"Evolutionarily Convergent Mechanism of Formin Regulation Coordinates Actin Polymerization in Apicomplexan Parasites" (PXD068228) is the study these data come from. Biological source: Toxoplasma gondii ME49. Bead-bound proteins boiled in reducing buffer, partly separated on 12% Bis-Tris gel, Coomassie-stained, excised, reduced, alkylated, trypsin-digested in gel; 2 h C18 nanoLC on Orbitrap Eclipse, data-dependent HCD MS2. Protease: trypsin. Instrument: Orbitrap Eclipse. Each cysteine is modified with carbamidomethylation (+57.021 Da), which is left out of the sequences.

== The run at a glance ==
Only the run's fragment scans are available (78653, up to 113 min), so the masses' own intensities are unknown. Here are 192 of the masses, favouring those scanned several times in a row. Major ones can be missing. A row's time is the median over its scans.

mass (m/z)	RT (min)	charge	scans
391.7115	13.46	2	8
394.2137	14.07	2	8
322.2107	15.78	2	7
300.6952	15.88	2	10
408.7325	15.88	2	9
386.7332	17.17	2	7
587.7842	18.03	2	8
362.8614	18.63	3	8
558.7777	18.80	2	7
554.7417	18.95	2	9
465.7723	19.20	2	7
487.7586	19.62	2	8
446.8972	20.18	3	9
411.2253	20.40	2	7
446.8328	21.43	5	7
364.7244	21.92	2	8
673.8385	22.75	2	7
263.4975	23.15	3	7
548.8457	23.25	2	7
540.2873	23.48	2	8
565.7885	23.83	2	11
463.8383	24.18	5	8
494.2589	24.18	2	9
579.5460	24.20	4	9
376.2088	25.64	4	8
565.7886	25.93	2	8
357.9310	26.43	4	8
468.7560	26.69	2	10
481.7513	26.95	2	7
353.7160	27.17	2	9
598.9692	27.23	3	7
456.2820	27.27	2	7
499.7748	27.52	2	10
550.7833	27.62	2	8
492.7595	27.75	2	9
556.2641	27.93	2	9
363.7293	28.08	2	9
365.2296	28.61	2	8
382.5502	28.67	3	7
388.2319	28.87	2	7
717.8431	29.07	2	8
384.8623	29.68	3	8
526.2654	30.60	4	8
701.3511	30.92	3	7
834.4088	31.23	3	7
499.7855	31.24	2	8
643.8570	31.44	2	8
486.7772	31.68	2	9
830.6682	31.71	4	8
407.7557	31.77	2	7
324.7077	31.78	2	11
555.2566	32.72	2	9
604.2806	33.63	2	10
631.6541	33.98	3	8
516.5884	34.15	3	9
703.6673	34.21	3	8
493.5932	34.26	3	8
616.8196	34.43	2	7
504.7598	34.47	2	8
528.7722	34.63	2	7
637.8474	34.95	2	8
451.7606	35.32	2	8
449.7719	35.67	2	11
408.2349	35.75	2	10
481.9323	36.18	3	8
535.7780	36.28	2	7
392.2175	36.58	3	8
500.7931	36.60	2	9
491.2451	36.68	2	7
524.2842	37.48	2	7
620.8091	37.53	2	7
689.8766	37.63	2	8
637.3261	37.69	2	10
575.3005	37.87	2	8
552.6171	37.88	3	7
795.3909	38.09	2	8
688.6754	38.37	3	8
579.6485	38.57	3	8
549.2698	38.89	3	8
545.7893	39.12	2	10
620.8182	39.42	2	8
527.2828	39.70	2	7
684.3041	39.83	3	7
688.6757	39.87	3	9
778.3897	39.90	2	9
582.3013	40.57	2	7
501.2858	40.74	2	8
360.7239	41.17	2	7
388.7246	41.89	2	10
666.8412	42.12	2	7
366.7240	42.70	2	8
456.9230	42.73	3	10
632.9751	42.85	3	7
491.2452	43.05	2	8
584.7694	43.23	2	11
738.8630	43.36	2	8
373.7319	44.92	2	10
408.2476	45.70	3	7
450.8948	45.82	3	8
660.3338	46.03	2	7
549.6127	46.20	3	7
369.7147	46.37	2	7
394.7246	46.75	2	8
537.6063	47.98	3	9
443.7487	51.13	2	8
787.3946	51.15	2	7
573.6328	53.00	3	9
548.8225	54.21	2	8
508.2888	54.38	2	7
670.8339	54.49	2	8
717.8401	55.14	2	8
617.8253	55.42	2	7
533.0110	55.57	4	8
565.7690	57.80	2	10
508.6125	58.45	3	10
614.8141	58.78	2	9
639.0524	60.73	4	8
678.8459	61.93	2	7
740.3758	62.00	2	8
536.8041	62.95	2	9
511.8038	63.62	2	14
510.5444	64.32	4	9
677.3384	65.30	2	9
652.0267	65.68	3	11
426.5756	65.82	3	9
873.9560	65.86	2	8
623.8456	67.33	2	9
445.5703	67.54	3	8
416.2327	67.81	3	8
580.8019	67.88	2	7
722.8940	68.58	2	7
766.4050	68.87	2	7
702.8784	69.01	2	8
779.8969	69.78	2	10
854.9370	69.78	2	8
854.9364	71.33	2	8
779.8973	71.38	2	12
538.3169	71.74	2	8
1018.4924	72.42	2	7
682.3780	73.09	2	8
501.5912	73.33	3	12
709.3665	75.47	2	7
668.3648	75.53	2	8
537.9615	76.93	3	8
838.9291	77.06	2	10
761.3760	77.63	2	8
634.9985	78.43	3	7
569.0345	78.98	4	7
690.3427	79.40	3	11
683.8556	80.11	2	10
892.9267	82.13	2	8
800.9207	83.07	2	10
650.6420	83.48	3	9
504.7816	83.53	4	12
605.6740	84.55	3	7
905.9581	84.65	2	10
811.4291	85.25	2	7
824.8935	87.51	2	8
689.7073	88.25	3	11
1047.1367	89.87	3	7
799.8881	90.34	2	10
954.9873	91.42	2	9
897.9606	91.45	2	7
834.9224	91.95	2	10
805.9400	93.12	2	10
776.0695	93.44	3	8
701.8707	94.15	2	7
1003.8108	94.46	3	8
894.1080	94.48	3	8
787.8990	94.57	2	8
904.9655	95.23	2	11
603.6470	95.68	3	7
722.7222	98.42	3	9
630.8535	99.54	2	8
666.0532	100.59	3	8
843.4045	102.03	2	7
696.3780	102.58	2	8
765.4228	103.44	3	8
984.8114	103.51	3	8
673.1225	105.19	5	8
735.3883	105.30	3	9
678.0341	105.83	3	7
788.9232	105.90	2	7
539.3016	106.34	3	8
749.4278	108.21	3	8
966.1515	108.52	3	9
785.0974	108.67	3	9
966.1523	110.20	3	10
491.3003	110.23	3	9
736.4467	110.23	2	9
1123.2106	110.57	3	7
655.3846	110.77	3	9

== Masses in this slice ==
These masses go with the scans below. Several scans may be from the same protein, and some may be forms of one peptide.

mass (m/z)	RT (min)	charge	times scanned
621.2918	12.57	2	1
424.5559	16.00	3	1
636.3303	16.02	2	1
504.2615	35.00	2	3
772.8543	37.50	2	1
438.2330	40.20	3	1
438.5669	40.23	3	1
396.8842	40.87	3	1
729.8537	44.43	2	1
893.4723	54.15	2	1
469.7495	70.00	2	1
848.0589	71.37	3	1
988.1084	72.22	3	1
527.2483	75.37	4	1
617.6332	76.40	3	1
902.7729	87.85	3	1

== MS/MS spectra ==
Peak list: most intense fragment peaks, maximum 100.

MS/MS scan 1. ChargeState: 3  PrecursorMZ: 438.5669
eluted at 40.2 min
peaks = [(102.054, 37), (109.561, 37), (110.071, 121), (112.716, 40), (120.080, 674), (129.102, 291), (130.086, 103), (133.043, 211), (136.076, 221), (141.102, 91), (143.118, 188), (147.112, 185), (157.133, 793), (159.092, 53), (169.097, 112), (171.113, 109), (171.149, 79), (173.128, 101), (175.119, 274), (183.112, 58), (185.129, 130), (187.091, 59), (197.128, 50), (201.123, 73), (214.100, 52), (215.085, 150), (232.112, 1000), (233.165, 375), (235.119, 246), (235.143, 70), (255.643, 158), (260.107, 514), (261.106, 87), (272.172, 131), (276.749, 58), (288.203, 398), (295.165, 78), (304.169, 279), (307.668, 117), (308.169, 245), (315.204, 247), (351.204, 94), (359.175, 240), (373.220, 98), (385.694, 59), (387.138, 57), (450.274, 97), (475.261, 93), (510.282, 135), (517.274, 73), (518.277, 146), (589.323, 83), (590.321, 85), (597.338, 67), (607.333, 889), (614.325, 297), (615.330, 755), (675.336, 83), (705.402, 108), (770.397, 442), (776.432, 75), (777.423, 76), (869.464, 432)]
Fragment assignments: imm(H) = 110.071 | imm(C(cam)) = 133.043 | imm(Y) = 136.076 | a2 = 157.133 | y1 = 175.119 | b2 = 185.129 | y4++ = 255.643 | y2 = 272.172 | y5-H2O++ = 295.165 | y5++ = 304.169 | internal-CVV = 359.175 | y3 = 373.220 | y4 = 510.282 | y5-H2O = 589.323 | y5-H2O isotope = 590.321 | y5 = 607.333 | y6 = 770.397 | y7 = 869.464
Interpretation: AICVVYPHTPR selected as M+1
Est. probability: 0.99
Protein: Cysteine repeat modular protein B (TGRH88_015880, A0A7J6KC99)

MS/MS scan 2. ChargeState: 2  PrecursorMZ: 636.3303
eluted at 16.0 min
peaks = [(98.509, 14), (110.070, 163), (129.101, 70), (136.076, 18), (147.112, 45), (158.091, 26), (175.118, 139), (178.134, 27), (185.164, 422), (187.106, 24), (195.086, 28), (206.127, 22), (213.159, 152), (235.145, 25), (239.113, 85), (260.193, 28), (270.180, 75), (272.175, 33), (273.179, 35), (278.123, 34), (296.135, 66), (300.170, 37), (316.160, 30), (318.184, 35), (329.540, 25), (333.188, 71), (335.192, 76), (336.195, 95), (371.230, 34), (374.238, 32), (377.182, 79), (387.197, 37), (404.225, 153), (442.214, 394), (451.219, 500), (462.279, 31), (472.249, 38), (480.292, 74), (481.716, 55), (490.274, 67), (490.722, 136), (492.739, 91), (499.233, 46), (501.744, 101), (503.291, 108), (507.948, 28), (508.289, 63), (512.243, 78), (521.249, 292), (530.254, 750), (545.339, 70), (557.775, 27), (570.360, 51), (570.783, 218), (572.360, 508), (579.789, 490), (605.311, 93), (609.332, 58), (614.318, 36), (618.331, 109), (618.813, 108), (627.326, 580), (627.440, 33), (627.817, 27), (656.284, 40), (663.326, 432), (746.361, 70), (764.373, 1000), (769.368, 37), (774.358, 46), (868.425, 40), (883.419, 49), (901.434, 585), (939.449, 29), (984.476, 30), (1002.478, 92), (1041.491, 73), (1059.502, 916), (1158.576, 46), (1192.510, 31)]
Fragment assignments: imm(H) = 110.070 | y1-NH3 = 158.091 | y1 = 175.118 | a2 = 185.164 | b2 = 213.159 | internal-TH = 239.113 | b3 = 270.180 | internal-GTH-H2O = 278.123 | internal-GTH = 296.135 | y3-NH3 = 316.160 | y3 = 333.188 | b4 = 371.230 | y4-NH3 = 387.197 | y4 = 404.225 | y8-H2O++ = 442.214 | y8++ = 451.219 | a5 = 480.292 | b5-H2O = 490.274 | y9-H2O++ = 492.739 | y9++ = 501.744 | y5 = 503.291 | b5 = 508.289 | y10-H2O++ = 521.249 | y10++ = 530.254 | y11-H2O++ = 570.783 | y11++ = 579.789 | b6 = 609.332 | parent-H2O++ = 627.326 | parent-NH3++ = 627.817 | y6 = 663.326 | y7-H2O = 746.361 | y7 = 764.373 | b7 = 769.368 | y8-H2O = 883.419 | y8 = 901.434 | y9-H2O = 984.476 | y9 = 1002.478 | y10-H2O = 1041.491 | y10 = 1059.502 | y11 = 1158.576
Interpretation: LVGTHTCVAGTR
Est. probability: 0.99
Protein: Cysteine repeat modular protein B (TGRH88_015880, A0A7J6KC99)

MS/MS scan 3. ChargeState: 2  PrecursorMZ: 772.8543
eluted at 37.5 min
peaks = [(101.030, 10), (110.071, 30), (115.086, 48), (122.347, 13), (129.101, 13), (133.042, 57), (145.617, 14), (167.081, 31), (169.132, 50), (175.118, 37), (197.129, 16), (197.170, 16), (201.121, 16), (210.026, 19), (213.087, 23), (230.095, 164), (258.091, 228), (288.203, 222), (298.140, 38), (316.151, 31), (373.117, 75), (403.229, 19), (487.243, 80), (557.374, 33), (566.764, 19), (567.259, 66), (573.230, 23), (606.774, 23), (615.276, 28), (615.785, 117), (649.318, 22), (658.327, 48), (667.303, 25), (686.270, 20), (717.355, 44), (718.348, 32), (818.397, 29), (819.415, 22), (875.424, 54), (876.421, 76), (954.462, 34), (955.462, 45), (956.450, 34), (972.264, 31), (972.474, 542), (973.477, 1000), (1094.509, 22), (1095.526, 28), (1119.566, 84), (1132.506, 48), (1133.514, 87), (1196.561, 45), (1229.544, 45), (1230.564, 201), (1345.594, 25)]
Fragment assignments: imm(C(cam)) = 133.042 | y1 = 175.118 | b2 = 201.121 | y2 = 288.203 | b3-H2O = 298.140 | b3 = 316.151 | internal-DPC = 373.117 | y3 = 403.229 | y10++ = 566.764 | b5 = 573.230 | y11-NH3++ = 606.774 | y11++ = 615.276 | y6 = 717.355 | y7 = 818.397 | y8 = 875.424 | y9-H2O = 954.462 | y9-NH3 = 955.462 | y9 = 972.474 | y10 = 1132.506 | y11 = 1229.544
Interpretation: LSDPCPGTANEDLR
Est. probability: 0.99
Protein: Cysteine repeat modular protein B (TGRH88_015880, A0A7J6KC99)

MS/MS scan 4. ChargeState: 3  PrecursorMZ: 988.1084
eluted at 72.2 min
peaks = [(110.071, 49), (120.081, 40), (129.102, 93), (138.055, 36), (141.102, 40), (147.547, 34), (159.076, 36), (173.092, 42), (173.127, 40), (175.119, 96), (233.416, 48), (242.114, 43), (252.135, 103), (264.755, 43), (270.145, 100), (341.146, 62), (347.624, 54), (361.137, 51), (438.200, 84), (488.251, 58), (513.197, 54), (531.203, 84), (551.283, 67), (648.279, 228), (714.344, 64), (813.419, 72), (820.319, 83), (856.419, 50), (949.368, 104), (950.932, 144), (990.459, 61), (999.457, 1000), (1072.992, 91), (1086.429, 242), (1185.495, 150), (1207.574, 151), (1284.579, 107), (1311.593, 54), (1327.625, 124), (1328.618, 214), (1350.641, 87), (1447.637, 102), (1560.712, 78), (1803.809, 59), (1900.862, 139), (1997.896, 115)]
Fragment assignments: imm(H) = 110.071 | imm(F) = 120.081 | b2 = 159.076 | internal-AT = 173.092 | y1 = 175.119 | internal-PPG = 252.135 | internal-TPA = 270.145 | internal-PGGE = 341.146 | b4 = 361.137 | internal-PPGGE = 438.200 | y4 = 488.251 | b6-H2O = 531.203 | internal-PPGGEL = 551.283 | y5 = 648.279 | y7 = 820.319 | y8 = 949.368 | y17++ = 950.932 | y18-H2O++ = 990.459 | y18++ = 999.457 | y19++ = 1072.992 | y9 = 1086.429 | y10 = 1185.495 | y22++ = 1207.574 | y11 = 1284.579 | y12 = 1447.637 | y13 = 1560.712 | y16 = 1803.809 | y17 = 1900.862 | y18 = 1997.896
Interpretation: ASSDSTPATFPPGGELYVVHEGDCPSER
Est. probability: 0.99
Protein: Cysteine repeat modular protein B (TGRH88_015880, A0A7J6KC99)

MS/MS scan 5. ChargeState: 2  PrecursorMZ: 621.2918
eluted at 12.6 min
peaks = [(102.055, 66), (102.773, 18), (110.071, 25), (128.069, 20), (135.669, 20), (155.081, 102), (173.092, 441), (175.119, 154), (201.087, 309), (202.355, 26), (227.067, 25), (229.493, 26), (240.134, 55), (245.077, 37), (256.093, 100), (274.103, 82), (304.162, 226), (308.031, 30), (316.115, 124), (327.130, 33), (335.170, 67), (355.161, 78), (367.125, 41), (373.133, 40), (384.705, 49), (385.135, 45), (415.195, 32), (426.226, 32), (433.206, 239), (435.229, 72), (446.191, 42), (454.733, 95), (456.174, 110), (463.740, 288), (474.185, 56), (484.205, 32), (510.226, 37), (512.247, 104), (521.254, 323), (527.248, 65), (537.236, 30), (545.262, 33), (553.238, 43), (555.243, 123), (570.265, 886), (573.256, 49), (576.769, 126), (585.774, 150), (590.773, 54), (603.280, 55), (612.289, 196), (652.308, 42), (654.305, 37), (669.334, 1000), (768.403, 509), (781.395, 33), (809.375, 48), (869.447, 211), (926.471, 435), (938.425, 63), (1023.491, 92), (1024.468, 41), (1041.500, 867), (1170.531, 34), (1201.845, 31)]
Fragment assignments: imm(E) = 102.055 | imm(H) = 110.071 | a2 = 173.092 | y1 = 175.119 | b2 = 201.087 | internal-ED-H2O = 227.067 | internal-ED = 245.077 | internal-DGT-H2O = 256.093 | internal-DGT = 274.103 | y2 = 304.162 | b3 = 316.115 | y5++ = 335.170 | b4 = 373.133 | y6++ = 384.705 | y3-H2O = 415.195 | y7-H2O++ = 426.226 | y3 = 433.206 | y7++ = 435.229 | a5 = 446.191 | y8-H2O++ = 454.733 | b5-H2O = 456.174 | y8++ = 463.740 | b5 = 474.185 | y9-H2O++ = 512.247 | y9++ = 521.254 | a6 = 545.262 | y4-NH3 = 553.238 | b6-H2O = 555.243 | y4 = 570.265 | b6 = 573.256 | y10-H2O++ = 576.769 | y10++ = 585.774 | parent-H2O++ = 612.289 | y5-NH3 = 652.308 | y5 = 669.334 | y6 = 768.403 | b8 = 809.375 | y7 = 869.447 | y8 = 926.471 | b9 = 938.425 | y9-H2O = 1023.491 | y9-NH3 = 1024.468 | y9 = 1041.500
Interpretation: AEDGTVVHEER
Est. probability: 0.99
Protein: Cysteine repeat modular protein B (TGRH88_015880, A0A7J6KC99)

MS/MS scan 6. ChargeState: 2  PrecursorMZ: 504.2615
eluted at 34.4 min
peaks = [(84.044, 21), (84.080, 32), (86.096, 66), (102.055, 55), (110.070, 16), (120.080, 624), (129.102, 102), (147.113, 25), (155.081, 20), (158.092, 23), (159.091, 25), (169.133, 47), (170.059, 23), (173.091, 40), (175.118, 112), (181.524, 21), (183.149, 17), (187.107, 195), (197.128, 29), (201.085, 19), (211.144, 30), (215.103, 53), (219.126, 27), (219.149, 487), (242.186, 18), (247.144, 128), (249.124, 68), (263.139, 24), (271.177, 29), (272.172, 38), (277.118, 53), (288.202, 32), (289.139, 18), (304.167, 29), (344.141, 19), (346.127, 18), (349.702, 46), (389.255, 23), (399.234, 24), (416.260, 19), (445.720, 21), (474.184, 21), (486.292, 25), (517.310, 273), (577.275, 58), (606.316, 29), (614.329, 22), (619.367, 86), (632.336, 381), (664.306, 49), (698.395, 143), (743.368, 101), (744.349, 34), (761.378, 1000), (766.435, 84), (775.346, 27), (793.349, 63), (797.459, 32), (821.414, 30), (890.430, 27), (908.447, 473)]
Fragment assignments: imm(E-H2O) = 84.044 | imm(L/I) = 86.096 | imm(E) = 102.055 | imm(F) = 120.080 | y1-NH3 = 158.092 | y1 = 175.118 | a2 = 219.149 | b2 = 247.144 | internal-FE-CO = 249.124 | y2-NH3 = 271.177 | internal-FE = 277.118 | y2 = 288.202 | internal-EDT = 346.127 | y3-NH3 = 399.234 | y3 = 416.260 | y7-H2O++ = 445.720 | internal-EDTQ = 474.184 | y4 = 517.310 | y5-H2O = 614.329 | y5 = 632.336 | y6-H2O = 743.368 | y6-NH3 = 744.349 | y6 = 761.378 | y7-H2O = 890.430 | y7 = 908.447
Interpretation: VFEDTQLR
Est. probability: 0.99
Protein: Cysteine repeat modular protein B (TGRH88_015880, A0A7J6KC99)

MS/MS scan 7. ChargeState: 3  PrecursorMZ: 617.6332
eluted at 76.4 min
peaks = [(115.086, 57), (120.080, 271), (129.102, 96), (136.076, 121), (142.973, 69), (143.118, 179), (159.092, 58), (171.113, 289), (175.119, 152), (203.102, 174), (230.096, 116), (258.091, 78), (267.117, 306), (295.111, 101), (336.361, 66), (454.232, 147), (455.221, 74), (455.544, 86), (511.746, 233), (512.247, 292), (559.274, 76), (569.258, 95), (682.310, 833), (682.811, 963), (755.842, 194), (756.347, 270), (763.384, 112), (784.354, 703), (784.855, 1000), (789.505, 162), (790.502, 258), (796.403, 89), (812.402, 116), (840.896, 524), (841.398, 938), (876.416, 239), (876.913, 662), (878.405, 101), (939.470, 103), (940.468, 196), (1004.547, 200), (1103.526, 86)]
Fragment assignments: imm(F) = 120.080 | a2 = 143.118 | imm(W) = 159.092 | b2 = 171.113 | y1 = 175.119 | y7++ = 454.232 | y8++ = 511.746 | y8++ isotope = 512.247 | y9++ = 569.258 | y11++ = 682.310 | y11++ isotope = 682.811 | y12++ = 755.842 | y12++ isotope = 756.347 | y13++ = 784.354 | y13++ isotope = 784.855 | y14++ = 840.896 | y14++ isotope = 841.398 | y15++ = 876.416
Interpretation: VALGFPEDDRTWMSAR
Est. probability: 0.99
Protein: Cysteine repeat modular protein B (TGRH88_015880, A0A7J6KC99)

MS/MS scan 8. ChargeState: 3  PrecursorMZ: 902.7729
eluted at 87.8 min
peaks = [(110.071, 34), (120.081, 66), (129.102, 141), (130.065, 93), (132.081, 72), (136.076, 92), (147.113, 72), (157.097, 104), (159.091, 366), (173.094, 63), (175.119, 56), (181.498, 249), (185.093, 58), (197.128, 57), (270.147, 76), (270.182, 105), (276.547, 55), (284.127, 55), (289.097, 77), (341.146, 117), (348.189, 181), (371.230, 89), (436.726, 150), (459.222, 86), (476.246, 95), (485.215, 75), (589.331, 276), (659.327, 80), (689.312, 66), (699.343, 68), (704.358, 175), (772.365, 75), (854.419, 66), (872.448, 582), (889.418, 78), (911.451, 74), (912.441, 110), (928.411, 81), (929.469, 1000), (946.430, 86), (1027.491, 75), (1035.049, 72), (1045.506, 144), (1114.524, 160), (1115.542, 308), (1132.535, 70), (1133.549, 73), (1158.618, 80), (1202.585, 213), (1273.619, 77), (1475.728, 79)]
Fragment assignments: a2 = 129.102 | y1 = 147.113 | b2 = 157.097 | imm(W) = 159.091 | internal-TA = 173.094 | b3 = 270.182 | internal-PAD = 284.127 | internal-CGA = 289.097 | internal-GPAD = 341.146 | y3 = 348.189 | b4 = 371.230 | y8++ = 436.726 | y4-NH3 = 459.222 | y4 = 476.246 | y5 = 589.331 | b7 = 659.327 | y6 = 704.358 | y8 = 872.448 | y9-H2O = 911.451 | y9-NH3 = 912.441 | b10-H2O = 928.411 | y9 = 929.469 | b10 = 946.430 | b11-H2O = 1027.491 | b11 = 1045.506 | b12-H2O = 1114.524 | y10 = 1115.542 | b12 = 1132.535 | y11 = 1202.585 | y12 = 1273.619 | y14 = 1475.728
Interpretation: GVLTCGASEAVSVTTASWGPADLQNSK
Est. probability: 0.99
Protein: Cysteine repeat modular protein B (TGRH88_015880, A0A7J6KC99)

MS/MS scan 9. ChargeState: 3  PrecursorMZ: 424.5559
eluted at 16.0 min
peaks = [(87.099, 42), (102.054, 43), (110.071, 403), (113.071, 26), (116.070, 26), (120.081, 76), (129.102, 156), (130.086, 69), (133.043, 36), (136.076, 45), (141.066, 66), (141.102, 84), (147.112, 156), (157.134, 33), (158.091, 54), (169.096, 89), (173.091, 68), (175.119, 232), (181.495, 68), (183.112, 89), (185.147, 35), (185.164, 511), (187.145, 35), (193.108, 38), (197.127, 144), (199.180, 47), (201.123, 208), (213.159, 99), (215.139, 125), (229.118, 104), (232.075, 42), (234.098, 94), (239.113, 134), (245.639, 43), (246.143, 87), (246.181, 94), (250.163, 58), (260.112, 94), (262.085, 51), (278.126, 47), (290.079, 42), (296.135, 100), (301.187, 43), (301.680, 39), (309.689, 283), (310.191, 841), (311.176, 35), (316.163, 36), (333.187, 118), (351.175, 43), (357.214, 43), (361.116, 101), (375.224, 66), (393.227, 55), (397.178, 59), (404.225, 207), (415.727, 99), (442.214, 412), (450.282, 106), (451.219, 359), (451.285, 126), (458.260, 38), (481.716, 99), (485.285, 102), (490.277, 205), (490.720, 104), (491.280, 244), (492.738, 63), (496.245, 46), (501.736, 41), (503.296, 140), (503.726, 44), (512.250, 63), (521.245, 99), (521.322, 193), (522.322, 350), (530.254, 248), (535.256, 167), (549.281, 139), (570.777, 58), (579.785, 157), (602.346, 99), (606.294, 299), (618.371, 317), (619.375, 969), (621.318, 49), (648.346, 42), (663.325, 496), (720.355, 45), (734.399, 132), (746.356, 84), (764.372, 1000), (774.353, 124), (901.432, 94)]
The same neutral mass as scan 2, at another charge and at about the same time. The peaks in common include scan 2's y5, y6, y7, y8, y8++, y9++, y10++ and y11++.
Fragment assignments: imm(H) = 110.071 | imm(C(cam)) = 133.043 | y1-NH3 = 158.091 | y1 = 175.119 | a2 = 185.164 | b2 = 213.159 | b5-H2O++ = 245.639 | internal-GTH-H2O = 278.126 | internal-GTH = 296.135 | y3-NH3 = 316.163 | y3 = 333.187 | y4 = 404.225 | y8-H2O++ = 442.214 | y8++ = 451.219 | y5-H2O = 485.285 | b5-H2O = 490.277 | y9-H2O++ = 492.738 | y9++ = 501.736 | y5 = 503.296 | y10-H2O++ = 521.245 | y10++ = 530.254 | b11++ = 549.281 | y11-H2O++ = 570.777 | y11++ = 579.785 | y6 = 663.325 | y7-H2O = 746.356 | y7 = 764.372 | y8 = 901.432
Interpretation: LVGTHTCVAGTR
Est. probability: 0.99
Protein: Cysteine repeat modular protein B (TGRH88_015880, A0A7J6KC99)

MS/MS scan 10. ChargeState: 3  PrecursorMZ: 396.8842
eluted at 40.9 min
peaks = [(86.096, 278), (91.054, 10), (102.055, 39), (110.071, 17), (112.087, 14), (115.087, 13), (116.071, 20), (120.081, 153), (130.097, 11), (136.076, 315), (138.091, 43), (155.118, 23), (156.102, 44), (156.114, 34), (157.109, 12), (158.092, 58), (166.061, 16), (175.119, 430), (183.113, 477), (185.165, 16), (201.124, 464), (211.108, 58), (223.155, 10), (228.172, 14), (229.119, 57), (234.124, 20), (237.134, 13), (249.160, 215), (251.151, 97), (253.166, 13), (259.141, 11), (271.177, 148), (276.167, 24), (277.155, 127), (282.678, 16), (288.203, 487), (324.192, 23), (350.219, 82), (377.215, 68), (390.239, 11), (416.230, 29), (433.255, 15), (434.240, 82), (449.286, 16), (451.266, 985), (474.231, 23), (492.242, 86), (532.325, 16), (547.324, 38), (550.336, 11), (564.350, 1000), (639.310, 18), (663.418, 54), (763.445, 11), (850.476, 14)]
Fragment assignments: imm(L/I) = 86.096 | imm(H) = 110.071 | imm(R-NH3) = 112.087 | imm(F) = 120.081 | y1-H2O = 157.109 | y1-NH3 = 158.092 | y1 = 175.119 | a2 = 223.155 | b2 = 251.151 | y2-NH3 = 259.141 | y2 = 276.167 | b3 = 350.219 | y3 = 377.215 | b4 = 449.286 | y4-H2O = 474.231 | y4 = 492.242 | b5-H2O = 532.325 | b5 = 550.336 | y5 = 639.310
Interpretation: LHVVTFDTTR
Est. probability: 0.99
Protein: Cysteine repeat modular protein B (TGRH88_015880, A0A7J6KC99)

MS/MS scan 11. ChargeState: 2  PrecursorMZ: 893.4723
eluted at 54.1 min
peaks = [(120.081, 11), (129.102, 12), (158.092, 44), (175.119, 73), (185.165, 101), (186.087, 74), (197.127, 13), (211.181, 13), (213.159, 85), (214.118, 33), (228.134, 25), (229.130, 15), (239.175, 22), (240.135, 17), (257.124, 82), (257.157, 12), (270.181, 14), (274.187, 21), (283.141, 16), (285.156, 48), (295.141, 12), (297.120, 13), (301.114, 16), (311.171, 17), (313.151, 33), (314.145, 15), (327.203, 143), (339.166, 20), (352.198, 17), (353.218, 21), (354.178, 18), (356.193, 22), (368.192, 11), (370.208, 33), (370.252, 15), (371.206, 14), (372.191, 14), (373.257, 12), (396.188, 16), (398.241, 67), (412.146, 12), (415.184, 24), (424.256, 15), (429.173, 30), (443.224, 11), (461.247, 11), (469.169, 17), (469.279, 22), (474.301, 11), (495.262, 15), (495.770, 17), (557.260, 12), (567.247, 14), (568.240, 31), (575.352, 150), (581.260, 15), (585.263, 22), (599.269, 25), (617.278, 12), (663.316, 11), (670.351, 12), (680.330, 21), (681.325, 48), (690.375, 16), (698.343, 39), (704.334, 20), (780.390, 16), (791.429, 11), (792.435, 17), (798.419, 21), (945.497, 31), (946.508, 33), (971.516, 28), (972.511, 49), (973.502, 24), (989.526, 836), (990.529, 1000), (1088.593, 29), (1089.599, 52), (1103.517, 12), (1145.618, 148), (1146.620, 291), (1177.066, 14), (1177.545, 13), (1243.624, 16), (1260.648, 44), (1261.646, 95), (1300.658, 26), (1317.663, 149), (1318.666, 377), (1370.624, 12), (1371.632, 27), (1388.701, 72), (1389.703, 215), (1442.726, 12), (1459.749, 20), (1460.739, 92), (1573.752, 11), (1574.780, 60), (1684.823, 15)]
Fragment assignments: y1-NH3 = 158.092 | y1 = 175.119 | a2 = 185.165 | internal-NA = 186.087 | internal-VP = 197.127 | b2 = 213.159 | internal-VN = 214.118 | internal-NAA = 257.124 | y2-NH3 = 257.157 | y2 = 274.187 | internal-VNA = 285.156 | internal-AGDG = 301.114 | internal-NAAG = 314.145 | b3 = 327.203 | internal-VNAA = 356.193 | y3 = 373.257 | b4 = 398.241 | internal-PTTD = 415.184 | b5 = 469.279 | y4 = 474.301 | y9++ = 495.262 | y5 = 575.352 | internal-PTTDTT = 617.278 | a8 = 670.351 | b8-H2O = 680.330 | b8-NH3 = 681.325 | y6 = 690.375 | b8 = 698.343 | b9-NH3 = 780.390 | y7 = 791.429 | y9-H2O = 971.516 | y9-NH3 = 972.511 | y9 = 989.526 | y9 isotope = 990.529 | y10 = 1088.593 | y11 = 1145.618 | y12-NH3 = 1243.624 | y12 = 1260.648 | y13-NH3 = 1300.658 | y13 = 1317.663 | y14 = 1388.701 | y15-NH3 = 1442.726 | y15 = 1459.749 | y16 = 1573.752
Interpretation: LVNAAGDGVPTTDTTVVR
Est. probability: 0.99
Protein: Cysteine repeat modular protein B (TGRH88_015880, A0A7J6KC99)

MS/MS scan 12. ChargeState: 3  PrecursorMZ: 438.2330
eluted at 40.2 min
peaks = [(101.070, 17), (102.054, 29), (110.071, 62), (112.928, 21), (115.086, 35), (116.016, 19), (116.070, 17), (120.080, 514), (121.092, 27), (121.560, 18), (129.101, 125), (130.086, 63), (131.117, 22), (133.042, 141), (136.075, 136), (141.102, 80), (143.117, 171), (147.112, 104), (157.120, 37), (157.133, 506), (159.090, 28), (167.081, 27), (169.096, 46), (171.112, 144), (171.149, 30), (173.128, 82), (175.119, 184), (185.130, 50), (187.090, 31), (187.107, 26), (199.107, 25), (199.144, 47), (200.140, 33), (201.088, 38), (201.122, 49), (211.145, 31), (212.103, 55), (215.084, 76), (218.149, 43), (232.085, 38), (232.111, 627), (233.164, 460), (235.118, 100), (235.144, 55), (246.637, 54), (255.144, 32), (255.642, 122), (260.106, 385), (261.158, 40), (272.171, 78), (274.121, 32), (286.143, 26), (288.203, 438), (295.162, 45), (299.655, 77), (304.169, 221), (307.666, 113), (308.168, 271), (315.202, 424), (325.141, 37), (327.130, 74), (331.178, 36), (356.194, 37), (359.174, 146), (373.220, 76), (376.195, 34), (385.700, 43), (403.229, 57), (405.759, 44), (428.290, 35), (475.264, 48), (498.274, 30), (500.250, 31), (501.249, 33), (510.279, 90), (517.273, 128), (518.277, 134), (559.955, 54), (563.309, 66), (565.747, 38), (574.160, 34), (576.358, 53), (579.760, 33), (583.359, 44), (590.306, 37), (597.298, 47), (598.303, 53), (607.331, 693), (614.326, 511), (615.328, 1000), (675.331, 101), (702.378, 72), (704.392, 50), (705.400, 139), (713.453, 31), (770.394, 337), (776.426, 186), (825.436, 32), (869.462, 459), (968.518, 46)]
Fragment assignments: imm(H) = 110.071 | imm(C(cam)) = 133.042 | imm(Y) = 136.075 | a2 = 157.133 | y1 = 175.119 | b2 = 185.130 | y4-H2O++ = 246.637 | y2-NH3 = 255.144 | y4++ = 255.642 | y2 = 272.171 | y5-H2O++ = 295.162 | y5++ = 304.169 | y3-NH3 = 356.194 | internal-CVV = 359.174 | y3 = 373.220 | y6++ = 385.700 | y4 = 510.279 | y5-NH3 = 590.306 | y5 = 607.331 | y6 = 770.394 | y7 = 869.462
Interpretation: AICVVYPHTPR
Est. probability: 0.99
Protein: Cysteine repeat modular protein B (TGRH88_015880, A0A7J6KC99)

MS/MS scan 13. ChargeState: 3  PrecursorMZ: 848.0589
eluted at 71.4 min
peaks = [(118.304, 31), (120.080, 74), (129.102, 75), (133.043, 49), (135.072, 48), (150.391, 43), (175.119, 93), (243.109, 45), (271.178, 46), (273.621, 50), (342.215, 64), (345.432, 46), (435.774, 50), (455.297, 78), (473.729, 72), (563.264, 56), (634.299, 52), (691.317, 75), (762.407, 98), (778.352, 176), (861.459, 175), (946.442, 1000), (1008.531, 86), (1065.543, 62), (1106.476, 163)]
Fragment assignments: imm(F) = 120.080 | imm(C(cam)) = 133.043 | y1 = 175.119 | internal-NQ = 243.109 | b3 = 271.178 | y4-NH3++ = 273.621 | b4 = 342.215 | b5 = 455.297 | y9++ = 473.729 | y4 = 563.264 | y5 = 634.299 | y6 = 691.317 | b7 = 762.407 | y7 = 778.352 | b8 = 861.459 | y9 = 946.442 | b9 = 1008.531 | b10 = 1065.543 | y10 = 1106.476
Interpretation: KAAALCFVFGENQCPASGACVER
Est. probability: 0.99
Protein: Cysteine repeat modular protein B (TGRH88_015880, A0A7J6KC99)

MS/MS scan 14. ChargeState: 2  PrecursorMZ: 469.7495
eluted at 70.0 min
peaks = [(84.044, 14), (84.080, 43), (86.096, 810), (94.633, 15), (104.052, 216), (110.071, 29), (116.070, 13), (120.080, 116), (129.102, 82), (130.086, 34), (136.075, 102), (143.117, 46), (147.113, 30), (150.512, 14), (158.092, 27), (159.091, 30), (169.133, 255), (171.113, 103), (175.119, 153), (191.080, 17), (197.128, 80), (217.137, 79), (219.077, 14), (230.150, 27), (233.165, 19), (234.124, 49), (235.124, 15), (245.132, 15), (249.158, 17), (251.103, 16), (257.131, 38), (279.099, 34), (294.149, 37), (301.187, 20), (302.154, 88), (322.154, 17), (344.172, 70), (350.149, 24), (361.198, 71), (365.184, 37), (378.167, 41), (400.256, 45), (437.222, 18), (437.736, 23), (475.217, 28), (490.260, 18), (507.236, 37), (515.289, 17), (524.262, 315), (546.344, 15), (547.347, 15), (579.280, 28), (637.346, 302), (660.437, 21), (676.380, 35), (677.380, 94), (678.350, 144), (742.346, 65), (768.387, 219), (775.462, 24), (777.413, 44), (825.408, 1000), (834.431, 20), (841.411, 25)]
Fragment assignments: imm(L/I) = 86.096 | imm(M) = 104.052 | imm(Y) = 136.075 | a2 = 143.117 | y1-NH3 = 158.092 | imm(W) = 159.091 | b2 = 171.113 | y1 = 175.119 | internal-MI-CO = 217.137 | internal-MI = 245.132 | b3 = 302.154 | internal-YW-CO = 322.154 | y2-NH3 = 344.172 | internal-YW = 350.149 | y2 = 361.198 | y3-NH3 = 507.236 | y3 = 524.262 | y4 = 637.346 | y5 = 768.387 | y6 = 825.408
Interpretation: IGMIYWR
Est. probability: 0.99
Protein: Cysteine repeat modular protein B (TGRH88_015880, A0A7J6KC99)

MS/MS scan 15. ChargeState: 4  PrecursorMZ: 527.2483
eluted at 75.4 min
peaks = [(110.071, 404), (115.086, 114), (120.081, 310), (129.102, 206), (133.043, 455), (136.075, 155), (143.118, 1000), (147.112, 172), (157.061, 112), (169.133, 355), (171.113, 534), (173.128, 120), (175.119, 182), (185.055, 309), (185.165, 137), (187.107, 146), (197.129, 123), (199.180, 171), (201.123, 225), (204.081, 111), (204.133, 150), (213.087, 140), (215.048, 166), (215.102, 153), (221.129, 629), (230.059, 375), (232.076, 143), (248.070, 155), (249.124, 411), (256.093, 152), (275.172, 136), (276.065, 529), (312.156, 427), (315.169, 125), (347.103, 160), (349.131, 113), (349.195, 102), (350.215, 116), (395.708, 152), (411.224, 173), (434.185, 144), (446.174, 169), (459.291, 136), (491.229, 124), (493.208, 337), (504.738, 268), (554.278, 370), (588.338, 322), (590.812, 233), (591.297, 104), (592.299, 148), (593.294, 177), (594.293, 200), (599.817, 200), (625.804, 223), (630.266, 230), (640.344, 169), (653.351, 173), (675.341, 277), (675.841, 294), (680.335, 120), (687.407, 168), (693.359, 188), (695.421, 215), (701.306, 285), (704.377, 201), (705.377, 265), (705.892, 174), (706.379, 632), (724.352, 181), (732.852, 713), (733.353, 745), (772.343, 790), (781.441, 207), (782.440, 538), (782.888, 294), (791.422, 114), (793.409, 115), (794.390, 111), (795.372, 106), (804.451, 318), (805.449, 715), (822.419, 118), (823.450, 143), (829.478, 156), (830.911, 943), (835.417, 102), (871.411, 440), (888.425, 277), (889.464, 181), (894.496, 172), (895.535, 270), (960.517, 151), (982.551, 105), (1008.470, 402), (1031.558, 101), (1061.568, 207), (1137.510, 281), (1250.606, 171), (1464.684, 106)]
Fragment assignments: imm(H) = 110.071 | y1-H2O = 129.102 | imm(C(cam)) = 133.043 | a2 = 143.118 | y1 = 147.112 | b2 = 171.113 | y2-NH3 = 187.107 | y2 = 204.133 | internal-DPV = 312.156 | y3-H2O = 315.169 | internal-ACD = 347.103 | internal-PVDV = 411.224 | b4 = 446.174 | y4 = 493.208 | y9++ = 504.738 | y15+++ = 554.278 | y11++ = 625.804 | y5 = 630.266 | internal-PVDVLE = 653.351 | y12++ = 675.341 | y12++ isotope = 675.841 | y6 = 701.306 | y13++ = 732.852 | y13++ isotope = 733.353 | y7 = 772.343 | y15++ = 830.911 | y8 = 871.411 | y16++ = 888.425 | y9 = 1008.470 | y10 = 1137.510 | y11 = 1250.606 | y13 = 1464.684
Interpretation: VACDPVDVLEHVAAHCEGK
Est. probability: 0.99
Protein: Cysteine repeat modular protein B (TGRH88_015880, A0A7J6KC99)

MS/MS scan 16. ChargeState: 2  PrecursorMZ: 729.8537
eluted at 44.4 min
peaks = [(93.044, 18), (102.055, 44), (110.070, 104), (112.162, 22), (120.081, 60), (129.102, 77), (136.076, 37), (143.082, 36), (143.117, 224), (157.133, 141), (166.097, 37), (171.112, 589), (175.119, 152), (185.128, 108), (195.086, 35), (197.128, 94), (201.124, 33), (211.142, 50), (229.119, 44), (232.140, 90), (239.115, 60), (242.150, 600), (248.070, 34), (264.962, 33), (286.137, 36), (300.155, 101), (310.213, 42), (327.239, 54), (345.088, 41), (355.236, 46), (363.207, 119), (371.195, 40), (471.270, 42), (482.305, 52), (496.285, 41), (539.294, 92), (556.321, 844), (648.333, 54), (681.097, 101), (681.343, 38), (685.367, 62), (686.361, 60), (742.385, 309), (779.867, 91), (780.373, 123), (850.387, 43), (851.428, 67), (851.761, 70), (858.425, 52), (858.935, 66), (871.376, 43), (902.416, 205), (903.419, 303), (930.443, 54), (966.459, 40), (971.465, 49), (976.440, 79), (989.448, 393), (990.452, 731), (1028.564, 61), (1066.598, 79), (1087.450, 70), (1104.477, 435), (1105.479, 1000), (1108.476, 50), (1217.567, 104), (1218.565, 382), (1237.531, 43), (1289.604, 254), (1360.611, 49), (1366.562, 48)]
Fragment assignments: imm(E) = 102.055 | internal-AA = 143.082 | a2 = 143.117 | internal-AL-CO = 157.133 | b2 = 171.112 | y1 = 175.119 | internal-AL = 185.128 | internal-LD-CO = 201.124 | internal-LD = 229.119 | y2 = 232.140 | b3 = 242.150 | internal-SC = 248.070 | internal-ALD = 300.155 | a4 = 327.239 | b4 = 355.236 | internal-AALD = 371.195 | y6-NH3 = 539.294 | y6 = 556.321 | y7 = 685.367 | y8 = 742.385 | y9 = 902.416 | y10 = 989.448 | y11-NH3 = 1087.450 | y11 = 1104.477 | y12 = 1217.567
Interpretation: VAALDSCGEPGGLGR
Est. probability: 0.99
Protein: Cysteine repeat modular protein B (TGRH88_015880, A0A7J6KC99)

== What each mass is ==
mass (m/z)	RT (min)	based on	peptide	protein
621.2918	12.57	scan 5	AEDGTVVHEER	TGRH88_015880
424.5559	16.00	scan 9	LVGTHTCVAGTR	TGRH88_015880
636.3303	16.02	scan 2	LVGTHTCVAGTR	TGRH88_015880
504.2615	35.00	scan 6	VFEDTQLR	TGRH88_015880
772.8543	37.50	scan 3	LSDPCPGTANEDLR	TGRH88_015880
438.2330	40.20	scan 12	AICVVYPHTPR	TGRH88_015880
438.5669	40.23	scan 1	AICVVYPHTPR selected as M+1	TGRH88_015880
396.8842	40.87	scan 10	LHVVTFDTTR	TGRH88_015880
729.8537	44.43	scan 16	VAALDSCGEPGGLGR	TGRH88_015880
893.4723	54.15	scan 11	LVNAAGDGVPTTDTTVVR	TGRH88_015880
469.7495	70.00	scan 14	IGMIYWR	TGRH88_015880
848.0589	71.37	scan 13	KAAALCFVFGENQCPASGACVER	TGRH88_015880
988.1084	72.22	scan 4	ASSDSTPATFPPGGELYVVHEGDCPSER	TGRH88_015880
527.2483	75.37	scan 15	VACDPVDVLEHVAAHCEGK	TGRH88_015880
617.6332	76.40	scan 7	VALGFPEDDRTWMSAR	TGRH88_015880
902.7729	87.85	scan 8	GVLTCGASEAVSVTTASWGPADLQNSK	TGRH88_015880

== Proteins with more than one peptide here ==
- Scans 1, 2, 3, 4, 5, 6, 7, 8, 9, 10, 11, 12, 13, 14, 15 and 16: 14 peptides of Cysteine repeat modular protein B (TGRH88_015880, A0A7J6KC99). These scans cover residues 2202-2212, 2257-2284, 2289-2362, 2366-2373, 2401-2415, 2457-2513 and 2532-2557 of its 7603 residues.